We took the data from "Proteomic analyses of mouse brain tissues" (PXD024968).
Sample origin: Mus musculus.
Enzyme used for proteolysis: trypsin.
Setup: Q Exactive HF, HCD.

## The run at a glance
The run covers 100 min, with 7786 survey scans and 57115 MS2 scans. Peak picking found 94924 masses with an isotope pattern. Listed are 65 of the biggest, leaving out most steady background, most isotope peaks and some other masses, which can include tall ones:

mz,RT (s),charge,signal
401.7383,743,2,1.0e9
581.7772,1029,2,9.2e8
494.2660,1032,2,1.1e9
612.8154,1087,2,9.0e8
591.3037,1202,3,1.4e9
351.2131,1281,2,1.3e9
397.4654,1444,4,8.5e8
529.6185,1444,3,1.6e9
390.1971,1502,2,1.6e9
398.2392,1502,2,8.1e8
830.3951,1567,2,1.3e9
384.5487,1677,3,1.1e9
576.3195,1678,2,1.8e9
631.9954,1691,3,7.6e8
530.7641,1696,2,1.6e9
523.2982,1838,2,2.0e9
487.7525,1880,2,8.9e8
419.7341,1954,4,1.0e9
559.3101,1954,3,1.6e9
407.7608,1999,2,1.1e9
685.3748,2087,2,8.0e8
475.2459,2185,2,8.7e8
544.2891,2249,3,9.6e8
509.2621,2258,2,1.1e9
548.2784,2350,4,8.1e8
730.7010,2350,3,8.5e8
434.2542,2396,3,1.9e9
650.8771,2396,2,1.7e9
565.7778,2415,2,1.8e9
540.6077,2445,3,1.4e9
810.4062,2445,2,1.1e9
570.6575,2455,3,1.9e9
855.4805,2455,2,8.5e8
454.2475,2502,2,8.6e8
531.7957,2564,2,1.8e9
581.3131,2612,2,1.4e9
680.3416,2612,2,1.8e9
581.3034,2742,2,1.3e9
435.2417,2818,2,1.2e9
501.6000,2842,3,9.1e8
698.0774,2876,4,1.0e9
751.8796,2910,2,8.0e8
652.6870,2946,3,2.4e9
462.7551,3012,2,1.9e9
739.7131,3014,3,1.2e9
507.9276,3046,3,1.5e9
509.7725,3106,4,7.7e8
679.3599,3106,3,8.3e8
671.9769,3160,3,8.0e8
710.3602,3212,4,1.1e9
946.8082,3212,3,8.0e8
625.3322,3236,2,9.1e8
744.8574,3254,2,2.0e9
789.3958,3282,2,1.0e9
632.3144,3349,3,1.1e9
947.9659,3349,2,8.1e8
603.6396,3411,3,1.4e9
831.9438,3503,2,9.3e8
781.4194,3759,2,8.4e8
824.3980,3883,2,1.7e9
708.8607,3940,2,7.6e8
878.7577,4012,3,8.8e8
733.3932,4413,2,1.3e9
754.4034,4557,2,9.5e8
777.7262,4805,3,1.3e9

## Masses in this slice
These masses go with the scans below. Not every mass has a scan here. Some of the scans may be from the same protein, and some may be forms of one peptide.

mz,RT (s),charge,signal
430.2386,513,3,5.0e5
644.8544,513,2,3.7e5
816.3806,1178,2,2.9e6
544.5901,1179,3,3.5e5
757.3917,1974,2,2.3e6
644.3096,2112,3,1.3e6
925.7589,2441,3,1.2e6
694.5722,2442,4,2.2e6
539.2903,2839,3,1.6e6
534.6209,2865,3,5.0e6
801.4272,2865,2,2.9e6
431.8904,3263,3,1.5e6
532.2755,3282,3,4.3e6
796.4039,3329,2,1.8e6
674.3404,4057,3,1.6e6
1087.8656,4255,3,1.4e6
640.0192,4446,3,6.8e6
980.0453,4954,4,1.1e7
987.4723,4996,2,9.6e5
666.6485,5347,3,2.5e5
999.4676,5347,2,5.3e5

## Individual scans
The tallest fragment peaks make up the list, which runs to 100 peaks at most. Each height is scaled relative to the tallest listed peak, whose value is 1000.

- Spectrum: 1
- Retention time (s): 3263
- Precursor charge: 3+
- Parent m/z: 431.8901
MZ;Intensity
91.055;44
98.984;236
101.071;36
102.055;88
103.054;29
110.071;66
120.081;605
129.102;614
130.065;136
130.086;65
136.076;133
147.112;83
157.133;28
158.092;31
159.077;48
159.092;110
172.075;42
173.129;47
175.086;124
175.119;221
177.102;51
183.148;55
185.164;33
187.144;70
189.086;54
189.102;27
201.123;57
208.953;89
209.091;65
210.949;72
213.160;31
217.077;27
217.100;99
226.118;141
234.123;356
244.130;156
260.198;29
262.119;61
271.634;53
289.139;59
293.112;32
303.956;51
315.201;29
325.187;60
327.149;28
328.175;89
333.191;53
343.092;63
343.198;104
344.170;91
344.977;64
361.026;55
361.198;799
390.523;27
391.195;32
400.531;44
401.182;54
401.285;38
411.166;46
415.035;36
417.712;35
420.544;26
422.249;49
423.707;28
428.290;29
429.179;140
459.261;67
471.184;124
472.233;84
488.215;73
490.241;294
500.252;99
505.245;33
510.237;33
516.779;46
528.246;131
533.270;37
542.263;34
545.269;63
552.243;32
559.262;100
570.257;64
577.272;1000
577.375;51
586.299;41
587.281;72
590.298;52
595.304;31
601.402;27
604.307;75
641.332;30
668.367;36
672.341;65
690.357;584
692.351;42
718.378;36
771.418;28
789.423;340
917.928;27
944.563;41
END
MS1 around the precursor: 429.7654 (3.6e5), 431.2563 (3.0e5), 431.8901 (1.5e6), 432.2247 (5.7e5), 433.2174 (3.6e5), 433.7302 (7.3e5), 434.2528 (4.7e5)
Assigned peaks:
mz,ion
577.272,y4
361.198,y2
120.081,imm F
690.357,y5
234.123,a2
789.423,y6
490.241,y3
175.119,y1
244.130,internal DK
159.092,imm W
343.198,internal DKV
559.262,y4-H2O
344.170,y2-NH3
102.055,imm E
472.233,y3-H2O
604.307,b5
488.215,b4-NH3
587.281,b5-NH3
459.261,y7++
672.341,y5-H2O
262.119,b2
289.139,y4++
201.123,internal LS
173.129,internal LS-CO
516.779,y8++
586.299,b5-H2O
185.164,internal VL-CO
505.245,b4
391.195,internal FDK
213.160,internal VL
158.092,y1-NH3
771.418,y6-H2O
Proposed peptides:
- NFDKVLSEWR: very high
Source protein: Myosin-8 (Myh8, P13542)

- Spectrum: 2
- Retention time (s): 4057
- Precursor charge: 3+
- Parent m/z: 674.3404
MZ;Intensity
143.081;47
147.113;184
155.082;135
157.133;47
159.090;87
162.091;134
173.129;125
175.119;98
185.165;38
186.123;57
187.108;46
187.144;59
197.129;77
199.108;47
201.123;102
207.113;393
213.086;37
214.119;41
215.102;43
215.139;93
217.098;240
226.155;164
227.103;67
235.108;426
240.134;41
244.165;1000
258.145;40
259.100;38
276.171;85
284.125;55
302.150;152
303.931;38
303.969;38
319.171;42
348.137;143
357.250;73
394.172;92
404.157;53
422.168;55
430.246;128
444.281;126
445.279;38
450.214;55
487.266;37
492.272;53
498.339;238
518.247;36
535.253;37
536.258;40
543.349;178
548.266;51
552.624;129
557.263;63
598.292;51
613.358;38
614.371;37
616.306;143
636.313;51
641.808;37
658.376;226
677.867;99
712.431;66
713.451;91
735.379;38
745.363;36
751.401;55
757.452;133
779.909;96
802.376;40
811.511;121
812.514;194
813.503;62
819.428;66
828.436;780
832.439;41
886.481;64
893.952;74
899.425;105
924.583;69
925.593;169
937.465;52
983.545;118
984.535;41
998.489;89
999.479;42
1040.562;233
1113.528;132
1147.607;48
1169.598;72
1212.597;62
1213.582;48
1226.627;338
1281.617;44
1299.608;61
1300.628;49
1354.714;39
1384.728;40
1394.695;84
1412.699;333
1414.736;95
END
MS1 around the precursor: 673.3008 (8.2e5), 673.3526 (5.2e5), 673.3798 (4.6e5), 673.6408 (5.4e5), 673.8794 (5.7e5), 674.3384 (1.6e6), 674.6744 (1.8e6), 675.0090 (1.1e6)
Assigned peaks:
mz,ion
244.165,y2
828.436,y16++
235.108,b2
207.113,a2
1226.627,y12
217.098,b2-H2O
1040.562,y10
658.376,y6
147.113,y1
543.349,y5
226.155,y2-H2O
302.150,internal PGF
348.137,b3-H2O
616.306,internal PGFKGE
155.082,internal PG
757.452,y7
552.624,y16+++
430.246,internal PGFK
444.281,y4
173.129,internal SL-CO
983.545,y9
201.123,internal SL
677.867,y13++
779.909,y15++
276.171,internal FK
893.952,y17++
357.250,y3
1169.598,y11
227.103,internal PE
819.428,y16-H2O++
886.481,y8
186.123,internal KG
751.401,y14++
284.125,internal EGP
492.272,y9++
937.465,y18++
199.108,internal PE-CO
187.108,internal VS
215.102,internal VD
1354.714,y13
487.266,internal PGFKG
Proposed peptides:
- FSMPGFKGEGPEVDVSLPK: very high
Source protein: AHNAK nucleoprotein (Ahnak, E9Q616)
Likely interfering peptide: SGGGYIVVDPILR (2+, m/z 673.38): y1 175.119, b5 422.168, y4 498.339, b6 535.253, y6 712.431, y8 924.583

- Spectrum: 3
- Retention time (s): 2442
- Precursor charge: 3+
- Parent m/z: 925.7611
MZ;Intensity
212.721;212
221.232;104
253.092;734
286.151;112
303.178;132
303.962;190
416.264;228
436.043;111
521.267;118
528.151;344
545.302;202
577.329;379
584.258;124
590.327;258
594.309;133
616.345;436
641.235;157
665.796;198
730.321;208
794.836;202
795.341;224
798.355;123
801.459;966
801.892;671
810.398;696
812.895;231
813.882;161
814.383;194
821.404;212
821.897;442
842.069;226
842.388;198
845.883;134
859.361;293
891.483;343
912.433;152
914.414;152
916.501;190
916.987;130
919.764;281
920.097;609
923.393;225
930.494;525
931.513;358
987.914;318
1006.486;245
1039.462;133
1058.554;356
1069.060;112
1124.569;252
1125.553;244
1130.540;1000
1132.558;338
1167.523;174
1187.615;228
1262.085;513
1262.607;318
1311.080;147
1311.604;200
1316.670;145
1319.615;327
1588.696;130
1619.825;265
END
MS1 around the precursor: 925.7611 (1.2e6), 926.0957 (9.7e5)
Assigned peaks:
mz,ion
801.459,y7
253.092,b2
920.097,p-NH3+++
930.494,y8
1262.085,y20++
616.345,y5
1058.554,y9
528.151,b4
1319.615,y21++
987.914,b15++
859.361,b13++
919.764,p-H2O+++
1124.569,y18++
1187.615,y10
416.264,y3
923.393,b14++
795.341,b12++ iso1
730.321,b11++
794.836,b12++
545.302,y4
665.796,b10++
1167.523,b9
641.235,b5
1311.080,y21-NH3++
1316.670,y11
594.309,y10++
1039.462,b8
303.178,y2
1588.696,b12
584.258,b9++
521.267,y9-NH3++
286.151,y2-NH3
Proposed peptides:
- HDC[Carbamidomethyl]DLLREQYEEEQEGKAELQR: very high
Source protein: Myosin-8 (Myh8, P13542) (or a close relative)

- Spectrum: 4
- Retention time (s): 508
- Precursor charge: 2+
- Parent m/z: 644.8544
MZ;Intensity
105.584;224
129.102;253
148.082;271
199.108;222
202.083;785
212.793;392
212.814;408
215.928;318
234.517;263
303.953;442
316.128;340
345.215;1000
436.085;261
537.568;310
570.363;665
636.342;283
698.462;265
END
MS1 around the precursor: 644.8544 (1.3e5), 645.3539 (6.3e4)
Assigned peaks:
mz,ion
345.215,y3
202.083,b2
570.363,y5
316.128,b3
636.342,p-NH3++
698.462,y6
129.102,y1-H2O
199.108,internal PT
Proposed peptides:
- SNNFQKPKPTK: very high
Source protein: Myosin-8 (Myh8, P13542)

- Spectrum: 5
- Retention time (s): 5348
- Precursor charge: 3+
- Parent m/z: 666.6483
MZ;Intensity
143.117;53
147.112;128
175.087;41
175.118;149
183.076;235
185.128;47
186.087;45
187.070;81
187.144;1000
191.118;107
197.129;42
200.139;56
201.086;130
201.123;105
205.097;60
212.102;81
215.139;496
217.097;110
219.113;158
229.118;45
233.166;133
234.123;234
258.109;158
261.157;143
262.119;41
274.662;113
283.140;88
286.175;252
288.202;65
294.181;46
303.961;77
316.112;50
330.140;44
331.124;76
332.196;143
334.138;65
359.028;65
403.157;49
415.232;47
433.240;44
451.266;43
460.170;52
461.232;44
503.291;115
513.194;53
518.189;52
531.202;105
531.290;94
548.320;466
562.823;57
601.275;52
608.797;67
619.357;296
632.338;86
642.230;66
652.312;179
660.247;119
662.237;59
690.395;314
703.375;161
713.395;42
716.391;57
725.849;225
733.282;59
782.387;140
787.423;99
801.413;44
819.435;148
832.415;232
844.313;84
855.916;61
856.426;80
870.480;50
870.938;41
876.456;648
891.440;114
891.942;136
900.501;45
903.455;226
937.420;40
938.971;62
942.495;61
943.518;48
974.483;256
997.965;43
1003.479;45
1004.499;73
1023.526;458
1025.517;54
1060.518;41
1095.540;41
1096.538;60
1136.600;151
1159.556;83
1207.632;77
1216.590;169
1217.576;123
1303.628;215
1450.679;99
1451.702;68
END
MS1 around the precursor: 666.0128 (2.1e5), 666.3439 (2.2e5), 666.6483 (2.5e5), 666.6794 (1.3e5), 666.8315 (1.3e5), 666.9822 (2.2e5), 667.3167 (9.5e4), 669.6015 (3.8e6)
Assigned peaks:
mz,ion
876.456,y8
548.320,y4
1023.526,y9
690.395,y6
619.357,y5
183.076,b2-H2O
725.849,y13-NH3++
258.109,b3
1136.600,y10
175.118,y1
819.435,y7
332.196,internal AIF
201.086,b2
660.247,b7
274.662,y4++
531.202,b6
1450.679,y13-NH3
531.290,y4-NH3
844.313,b9-H2O
1207.632,y11
331.124,internal AGSD
642.230,b7-H2O
288.202,y2
334.138,internal FGE
513.194,b6-H2O
460.170,b5
316.112,internal DAE
801.413,y7-H2O
451.266,y3
Proposed peptides:
- [Acetyl]-SAGSDAEMAIFGEAAPYLR: very high
Source protein: Myosin-8 (Myh8, P13542)

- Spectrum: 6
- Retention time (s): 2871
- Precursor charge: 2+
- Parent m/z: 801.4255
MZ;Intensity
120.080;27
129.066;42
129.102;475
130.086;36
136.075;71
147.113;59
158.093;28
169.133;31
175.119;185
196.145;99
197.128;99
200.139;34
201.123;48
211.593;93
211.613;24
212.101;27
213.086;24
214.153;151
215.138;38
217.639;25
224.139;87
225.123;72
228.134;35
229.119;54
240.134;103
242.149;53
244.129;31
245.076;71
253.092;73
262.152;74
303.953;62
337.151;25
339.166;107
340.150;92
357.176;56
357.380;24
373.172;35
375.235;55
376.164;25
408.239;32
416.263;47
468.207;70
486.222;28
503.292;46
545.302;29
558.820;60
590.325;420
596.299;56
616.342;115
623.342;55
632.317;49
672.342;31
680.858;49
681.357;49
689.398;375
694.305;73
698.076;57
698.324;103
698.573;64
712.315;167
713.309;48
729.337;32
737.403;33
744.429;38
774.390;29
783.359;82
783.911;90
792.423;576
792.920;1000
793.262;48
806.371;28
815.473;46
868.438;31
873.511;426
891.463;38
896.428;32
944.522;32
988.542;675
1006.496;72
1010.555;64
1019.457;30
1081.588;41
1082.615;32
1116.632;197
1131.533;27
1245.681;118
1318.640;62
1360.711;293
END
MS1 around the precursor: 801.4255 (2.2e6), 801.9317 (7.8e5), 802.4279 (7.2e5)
Assigned peaks:
mz,ion
792.920,p-NH3++
988.542,y9
792.423,p-H2O++
873.511,y8
590.325,y5
689.398,y6
1360.711,y12
1116.632,y10
175.119,y1
712.315,b6-NH3
214.153,a2
1245.681,y11
339.166,b3-H2O
340.150,b3-NH3
224.139,b2-H2O
783.359,b7-NH3
262.152,y2
225.123,b2-NH3
245.076,internal DE
468.207,b4-H2O
558.820,y10++
596.299,b5-H2O
357.176,b3
623.342,y11++
375.235,y3
229.119,internal LD
242.149,b2
681.357,y12++ iso1
680.858,y12++
201.123,internal LS
503.292,y4
373.172,internal DEK
737.403,y13++
729.337,b6
896.428,b8-NH3
244.129,internal KD
672.342,y12-NH3++
486.222,b4
158.093,y1-NH3
Proposed peptides:
- QLDEKDALVSQLSR: very high
Source protein: Myosin-8 (Myh8, P13542)

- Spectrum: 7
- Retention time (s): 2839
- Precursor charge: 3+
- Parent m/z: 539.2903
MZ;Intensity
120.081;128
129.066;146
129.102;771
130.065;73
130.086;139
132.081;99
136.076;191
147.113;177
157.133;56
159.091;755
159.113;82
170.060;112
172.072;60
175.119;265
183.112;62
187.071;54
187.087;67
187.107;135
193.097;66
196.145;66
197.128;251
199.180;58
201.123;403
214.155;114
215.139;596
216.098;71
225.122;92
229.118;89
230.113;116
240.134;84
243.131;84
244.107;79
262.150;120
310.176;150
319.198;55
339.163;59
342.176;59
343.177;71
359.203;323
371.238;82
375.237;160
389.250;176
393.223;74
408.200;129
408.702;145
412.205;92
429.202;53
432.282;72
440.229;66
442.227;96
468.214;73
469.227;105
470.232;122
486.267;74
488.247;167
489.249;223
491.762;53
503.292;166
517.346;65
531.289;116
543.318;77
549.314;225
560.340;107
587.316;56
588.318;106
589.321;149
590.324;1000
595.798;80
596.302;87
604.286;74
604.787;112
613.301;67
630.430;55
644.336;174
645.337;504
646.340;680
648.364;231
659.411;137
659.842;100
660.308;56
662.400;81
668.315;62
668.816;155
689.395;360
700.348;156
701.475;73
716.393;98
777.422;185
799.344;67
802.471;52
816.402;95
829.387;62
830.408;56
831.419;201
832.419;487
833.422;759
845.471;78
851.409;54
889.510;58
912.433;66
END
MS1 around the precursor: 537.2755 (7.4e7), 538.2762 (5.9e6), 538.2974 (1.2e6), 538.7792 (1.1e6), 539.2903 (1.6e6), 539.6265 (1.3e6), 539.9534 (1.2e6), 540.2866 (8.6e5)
Assigned peaks: nothing assigned
Proposed peptides: unidentified

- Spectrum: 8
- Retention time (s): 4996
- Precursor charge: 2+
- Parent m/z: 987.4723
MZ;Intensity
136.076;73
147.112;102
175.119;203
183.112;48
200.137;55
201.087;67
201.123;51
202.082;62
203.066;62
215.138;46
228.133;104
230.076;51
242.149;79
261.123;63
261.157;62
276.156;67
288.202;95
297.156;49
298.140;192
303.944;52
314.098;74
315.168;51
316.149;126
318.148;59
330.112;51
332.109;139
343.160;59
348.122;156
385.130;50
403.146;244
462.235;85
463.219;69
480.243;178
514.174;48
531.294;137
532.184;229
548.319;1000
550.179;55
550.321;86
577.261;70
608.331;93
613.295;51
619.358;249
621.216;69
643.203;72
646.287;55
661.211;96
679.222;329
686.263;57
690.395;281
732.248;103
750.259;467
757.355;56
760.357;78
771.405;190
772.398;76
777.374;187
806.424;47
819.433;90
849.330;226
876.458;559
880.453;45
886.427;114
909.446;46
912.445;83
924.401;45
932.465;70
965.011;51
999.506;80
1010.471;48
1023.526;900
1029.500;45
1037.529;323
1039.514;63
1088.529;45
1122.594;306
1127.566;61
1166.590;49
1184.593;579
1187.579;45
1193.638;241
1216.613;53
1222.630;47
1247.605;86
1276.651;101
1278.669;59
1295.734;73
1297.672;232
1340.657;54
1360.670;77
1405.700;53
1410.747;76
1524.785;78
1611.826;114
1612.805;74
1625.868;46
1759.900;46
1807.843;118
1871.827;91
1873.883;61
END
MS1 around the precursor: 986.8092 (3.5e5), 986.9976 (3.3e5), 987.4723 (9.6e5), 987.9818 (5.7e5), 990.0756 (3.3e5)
Assigned peaks:
mz,ion
548.319,y4
1023.526,y9
876.458,y8
690.395,y6
619.358,y5
403.146,internal SDAE
175.119,y1
348.122,internal AEM[Oxidation]
531.294,y4-NH3
288.202,y2
819.433,y7
136.076,imm Y
330.112,internal AEM[Oxidation]-H2O
Proposed peptides:
- SAGSDAEM[Oxidation]AIFGEAAPYLR with an M+2 precursor: high
Source protein: Myosin-8 (Myh8, P13542)

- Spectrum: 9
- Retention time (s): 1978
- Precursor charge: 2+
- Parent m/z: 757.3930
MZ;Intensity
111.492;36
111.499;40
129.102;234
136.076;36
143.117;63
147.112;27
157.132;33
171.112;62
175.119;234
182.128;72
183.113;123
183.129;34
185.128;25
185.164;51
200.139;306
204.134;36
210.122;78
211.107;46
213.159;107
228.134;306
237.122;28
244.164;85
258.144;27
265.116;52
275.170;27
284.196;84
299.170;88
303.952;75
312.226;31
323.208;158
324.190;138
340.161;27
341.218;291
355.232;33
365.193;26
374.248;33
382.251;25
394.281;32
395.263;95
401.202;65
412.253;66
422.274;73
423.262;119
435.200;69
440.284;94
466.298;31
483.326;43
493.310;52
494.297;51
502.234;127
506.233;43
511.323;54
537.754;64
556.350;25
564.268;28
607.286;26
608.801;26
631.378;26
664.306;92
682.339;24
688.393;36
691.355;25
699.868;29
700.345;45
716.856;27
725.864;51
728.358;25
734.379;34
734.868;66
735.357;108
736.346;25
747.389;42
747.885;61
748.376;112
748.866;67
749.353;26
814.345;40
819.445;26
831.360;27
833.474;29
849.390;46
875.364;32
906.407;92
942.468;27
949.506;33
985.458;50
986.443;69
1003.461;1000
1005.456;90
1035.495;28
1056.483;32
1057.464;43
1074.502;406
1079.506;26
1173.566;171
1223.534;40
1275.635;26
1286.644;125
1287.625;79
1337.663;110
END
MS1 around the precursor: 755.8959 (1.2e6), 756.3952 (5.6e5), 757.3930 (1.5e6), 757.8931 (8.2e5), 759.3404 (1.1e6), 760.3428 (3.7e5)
Assigned peaks:
mz,ion
1003.461,y11
1074.502,y12
228.134,b2
200.139,a2
341.218,b3
129.102,y1-H2O
1173.566,y13
323.208,b3-H2O
324.190,b3-NH3
502.234,y11++
1286.644,y14
423.262,b4-NH3
213.159,internal VL
440.284,b4
664.306,y7
906.407,y10
284.196,internal LVA
210.122,b2-H2O
422.274,b4-H2O
435.200,y4
986.443,y11-NH3
537.754,y12++
143.117,internal VA-CO
171.112,internal VA
511.323,b5
493.310,b5-H2O
494.297,b5-NH3
185.164,internal VL-CO
985.458,y11-H2O
849.390,y9
211.107,b2-NH3
506.233,y5
1057.464,y12-NH3
483.326,a5
204.134,y2
1056.483,y12-H2O
312.226,internal VLV
258.144,y3-NH3
340.161,internal APGN
275.170,y3
147.112,y1
607.286,y6
Proposed peptides:
- QVLVAPGNAGTAC[Carbamidomethyl]AGK: very high
Source protein: Trifunctional purine biosynthetic protein adenosine-3 (Gart, Q64737)

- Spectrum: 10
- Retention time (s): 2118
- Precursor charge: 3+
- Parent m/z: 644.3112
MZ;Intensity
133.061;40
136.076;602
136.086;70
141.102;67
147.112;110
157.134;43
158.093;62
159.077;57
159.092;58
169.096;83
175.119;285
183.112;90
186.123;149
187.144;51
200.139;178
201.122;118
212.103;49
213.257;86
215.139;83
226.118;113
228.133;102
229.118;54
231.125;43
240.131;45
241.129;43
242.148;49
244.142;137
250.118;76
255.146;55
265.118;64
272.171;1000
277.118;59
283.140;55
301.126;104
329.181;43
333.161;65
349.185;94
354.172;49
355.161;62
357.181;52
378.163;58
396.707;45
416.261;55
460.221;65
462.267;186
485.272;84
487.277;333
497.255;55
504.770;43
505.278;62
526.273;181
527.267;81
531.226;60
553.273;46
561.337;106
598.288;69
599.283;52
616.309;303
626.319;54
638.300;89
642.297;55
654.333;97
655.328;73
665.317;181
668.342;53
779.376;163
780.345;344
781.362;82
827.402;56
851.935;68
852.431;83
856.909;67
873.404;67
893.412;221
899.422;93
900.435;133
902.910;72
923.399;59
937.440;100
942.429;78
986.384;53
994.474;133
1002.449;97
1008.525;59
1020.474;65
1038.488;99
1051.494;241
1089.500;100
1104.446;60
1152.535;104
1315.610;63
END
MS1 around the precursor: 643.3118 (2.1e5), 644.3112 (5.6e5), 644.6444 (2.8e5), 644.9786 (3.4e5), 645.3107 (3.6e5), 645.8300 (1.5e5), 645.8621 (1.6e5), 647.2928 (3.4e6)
Assigned peaks:
mz,ion
136.076,imm Y
780.345,y5
487.277,y3-H2O
616.309,b6
1051.494,y8
893.412,y6
665.317,y4
779.376,b7
186.123,b2
994.474,y7
147.112,y1
1152.535,y9
937.440,b9
1038.488,b10
638.300,p-H2O+++
485.272,b5
169.096,b2-NH3
873.404,y14++
460.221,b9-H2O++
1020.474,b10-H2O
333.161,y4++
1315.610,y10
355.161,b4-NH3
159.092,imm W
599.283,b6-NH3
354.172,b4-H2O
240.131,b3-NH3
Proposed peptides:
- KGADIMYTGTLDC[Carbamidomethyl]W[Oxidation]RK: moderate
Source protein: ADP/ATP translocase 1 (Slc25a4, P48962), if the peptide is right

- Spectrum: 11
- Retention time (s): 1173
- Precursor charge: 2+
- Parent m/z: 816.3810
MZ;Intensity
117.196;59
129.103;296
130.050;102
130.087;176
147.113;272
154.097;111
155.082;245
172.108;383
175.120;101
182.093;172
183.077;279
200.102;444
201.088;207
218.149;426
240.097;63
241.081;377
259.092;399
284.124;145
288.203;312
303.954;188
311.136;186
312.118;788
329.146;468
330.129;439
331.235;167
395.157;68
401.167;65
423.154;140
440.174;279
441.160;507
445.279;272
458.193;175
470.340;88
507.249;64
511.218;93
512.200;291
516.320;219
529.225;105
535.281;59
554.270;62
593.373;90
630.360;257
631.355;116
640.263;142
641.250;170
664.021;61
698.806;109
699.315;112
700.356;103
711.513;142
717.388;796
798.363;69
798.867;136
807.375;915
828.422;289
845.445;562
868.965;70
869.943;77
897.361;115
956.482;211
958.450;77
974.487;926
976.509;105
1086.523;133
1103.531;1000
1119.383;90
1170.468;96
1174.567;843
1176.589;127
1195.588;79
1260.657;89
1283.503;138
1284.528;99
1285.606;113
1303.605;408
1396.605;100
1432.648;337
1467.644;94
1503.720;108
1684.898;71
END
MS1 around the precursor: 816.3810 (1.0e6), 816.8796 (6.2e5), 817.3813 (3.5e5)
Assigned peaks:
mz,ion
1103.531,y10
974.487,y9
807.375,p-H2O++
1174.567,y11
717.388,y7
312.118,b3-NH3
845.445,y8
441.160,b4-NH3
329.146,b3
200.102,b2
330.129,internal AEE
218.149,y2
1303.605,y12
259.092,internal EE
172.108,a2
241.081,internal EE-H2O
1432.648,y13
129.103,y1-H2O
512.200,b5-NH3
828.422,y8-NH3
440.174,b4-H2O
183.077,b2-NH3
147.113,y1
445.279,y4
630.360,y6
516.320,y5
956.482,y9-H2O
201.088,internal AE
311.136,b3-H2O
130.087,y1-NH3
458.193,b4
182.093,b2-H2O
641.250,b6-NH3
331.235,y3
640.263,b6-H2O
1283.503,b12-H2O
1086.523,y10-NH3
897.361,b8-H2O
1285.606,y12-H2O
1503.720,y14
529.225,b5
700.356,y7-NH3
1396.605,b13-H2O
1170.468,b11-NH3
1467.644,b14-H2O
511.218,b5-H2O
401.167,internal AEEA
Proposed peptides:
- QAEEAEEQSNANLAK: very high
Source protein: Myosin-8 (Myh8, P13542)

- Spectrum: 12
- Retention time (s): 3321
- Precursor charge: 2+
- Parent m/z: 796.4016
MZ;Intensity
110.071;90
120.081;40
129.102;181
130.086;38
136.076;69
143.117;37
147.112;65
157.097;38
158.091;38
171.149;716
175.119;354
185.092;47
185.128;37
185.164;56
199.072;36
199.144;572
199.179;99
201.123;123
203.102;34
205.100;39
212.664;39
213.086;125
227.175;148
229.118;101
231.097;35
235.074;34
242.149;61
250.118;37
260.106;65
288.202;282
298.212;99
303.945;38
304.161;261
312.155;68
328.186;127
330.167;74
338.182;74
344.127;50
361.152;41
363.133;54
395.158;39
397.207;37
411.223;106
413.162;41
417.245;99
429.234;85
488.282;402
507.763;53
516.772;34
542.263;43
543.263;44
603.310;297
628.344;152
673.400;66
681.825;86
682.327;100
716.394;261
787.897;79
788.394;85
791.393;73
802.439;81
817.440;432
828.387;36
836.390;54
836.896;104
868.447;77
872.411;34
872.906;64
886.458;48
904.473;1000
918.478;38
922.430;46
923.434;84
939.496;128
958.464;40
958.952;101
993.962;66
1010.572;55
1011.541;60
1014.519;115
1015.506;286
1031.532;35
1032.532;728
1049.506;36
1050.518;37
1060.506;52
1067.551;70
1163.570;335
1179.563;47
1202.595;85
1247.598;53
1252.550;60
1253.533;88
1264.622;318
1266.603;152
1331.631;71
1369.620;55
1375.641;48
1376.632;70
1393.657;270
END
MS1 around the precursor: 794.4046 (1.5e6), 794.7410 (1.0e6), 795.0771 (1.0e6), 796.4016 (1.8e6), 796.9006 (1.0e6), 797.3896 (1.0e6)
Assigned peaks:
mz,ion
904.473,y8
1032.532,y9
171.149,a2
199.144,b2
817.440,y7
488.282,y4
175.119,y1
1163.570,y10
1264.622,y11
603.310,y5
1015.506,y9-NH3
288.202,y2
1393.657,y12
716.394,y6
328.186,b3
213.086,internal ET-H2O
201.123,internal VE-CO
1014.519,y9-H2O
411.223,b4-H2O
229.118,internal VE
417.245,y3
429.234,b4
788.394,p-NH3++ iso1
787.897,p-NH3++
330.167,internal VET
1376.632,y12-NH3
312.155,internal VET-H2O
260.106,internal MQ
507.763,y9-H2O++
1247.598,y11-NH3
886.458,y8-H2O
1375.641,y12-H2O
542.263,b5-H2O
361.152,internal TMQ
158.091,y1-NH3
231.097,internal ET
516.772,y9++
203.102,internal ET-CO
Proposed peptides:
- VVETMQSTLDAEIR: very high
Source protein: Myosin-8 (Myh8, P13542)

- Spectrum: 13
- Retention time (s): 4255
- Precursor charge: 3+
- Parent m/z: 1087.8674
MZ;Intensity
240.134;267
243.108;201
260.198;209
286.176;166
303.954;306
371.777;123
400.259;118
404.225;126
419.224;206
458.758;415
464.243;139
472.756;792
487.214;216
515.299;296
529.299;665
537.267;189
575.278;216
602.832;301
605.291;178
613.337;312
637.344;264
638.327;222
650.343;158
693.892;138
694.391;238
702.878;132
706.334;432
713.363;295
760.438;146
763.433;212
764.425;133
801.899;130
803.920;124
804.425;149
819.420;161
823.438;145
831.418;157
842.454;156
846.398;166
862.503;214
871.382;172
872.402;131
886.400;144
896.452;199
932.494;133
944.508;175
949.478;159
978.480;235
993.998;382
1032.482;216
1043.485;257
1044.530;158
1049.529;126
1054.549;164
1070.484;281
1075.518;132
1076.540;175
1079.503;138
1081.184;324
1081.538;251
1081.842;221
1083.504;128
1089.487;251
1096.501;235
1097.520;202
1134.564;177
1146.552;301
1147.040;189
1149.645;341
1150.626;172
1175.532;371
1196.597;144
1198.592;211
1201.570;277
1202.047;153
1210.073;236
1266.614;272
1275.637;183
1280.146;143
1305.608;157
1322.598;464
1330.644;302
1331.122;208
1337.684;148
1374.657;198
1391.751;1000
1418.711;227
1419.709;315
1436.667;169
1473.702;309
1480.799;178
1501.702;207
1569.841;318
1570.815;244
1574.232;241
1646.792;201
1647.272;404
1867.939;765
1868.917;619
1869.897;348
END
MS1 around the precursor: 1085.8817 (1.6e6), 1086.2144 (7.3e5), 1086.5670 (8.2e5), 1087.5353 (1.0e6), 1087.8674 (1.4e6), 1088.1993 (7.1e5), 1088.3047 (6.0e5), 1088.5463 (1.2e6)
Assigned peaks:
mz,ion
1869.897,b17
1081.184,p-H2O+++
1330.644,y23++
1201.570,y21-NH3++
1266.614,y22++
240.134,b2-H2O
1081.538,p-NH3+++
1210.073,y21++
1096.501,y19++
638.327,y10++
1032.482,y18++
487.214,b4
260.198,y2
1501.702,y26++
1275.637,y10
831.418,y14++
823.438,b7-H2O
Proposed peptides:
- EKNDLQLQVQSEADSLADAEERC[Carbamidomethyl]EQLIK with an M+2 precursor: moderate
Source protein: Myosin-8 (Myh8, P13542), if the peptide is right

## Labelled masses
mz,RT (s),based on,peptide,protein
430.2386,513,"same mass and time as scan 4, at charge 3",SNNFQKPKPTK,Myh8
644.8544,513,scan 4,SNNFQKPKPTK,Myh8
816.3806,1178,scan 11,QAEEAEEQSNANLAK,Myh8
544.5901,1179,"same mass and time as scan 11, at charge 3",QAEEAEEQSNANLAK,Myh8
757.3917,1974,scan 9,QVLVAPGNAGTAC[Carbamidomethyl]AGK,Gart
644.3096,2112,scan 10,KGADIMYTGTLDC[Carbamidomethyl]W[Oxidation]RK (uncertain),"Slc25a4, if the peptide is right"
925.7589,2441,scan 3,HDC[Carbamidomethyl]DLLREQYEEEQEGKAELQR,Myh8 (or a close relative)
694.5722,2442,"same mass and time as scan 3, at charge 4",HDC[Carbamidomethyl]DLLREQYEEEQEGKAELQR,Myh8 (or a close relative)
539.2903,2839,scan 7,unlabelled,-
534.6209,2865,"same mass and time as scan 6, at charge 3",QLDEKDALVSQLSR,Myh8
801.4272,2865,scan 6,QLDEKDALVSQLSR,Myh8
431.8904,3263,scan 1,NFDKVLSEWR,Myh8
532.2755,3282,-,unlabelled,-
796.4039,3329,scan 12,VVETMQSTLDAEIR,Myh8
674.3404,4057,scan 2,FSMPGFKGEGPEVDVSLPK,Ahnak
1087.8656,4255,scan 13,EKNDLQLQVQSEADSLADAEERC[Carbamidomethyl]EQLIK with an M+2 precursor (uncertain),"Myh8, if the peptide is right"
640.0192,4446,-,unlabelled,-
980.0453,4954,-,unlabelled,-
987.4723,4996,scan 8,SAGSDAEM[Oxidation]AIFGEAAPYLR with an M+2 precursor,Myh8
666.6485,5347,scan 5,[Acetyl]-SAGSDAEMAIFGEAAPYLR,Myh8
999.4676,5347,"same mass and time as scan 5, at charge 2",[Acetyl]-SAGSDAEMAIFGEAAPYLR,Myh8

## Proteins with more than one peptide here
- Scans 1, 3, 4, 5, 6, 8, 11 and 12: 7 peptides of Myosin-8 (Myh8, P13542). These scans cover residues 2-20, 563-573, 1293-1306, 1341-1362, 1451-1460, 1596-1609 and 1884-1898 of its 1937 residues. 1 of the peptides could also come from a close relative. Scan 13 may belong here too.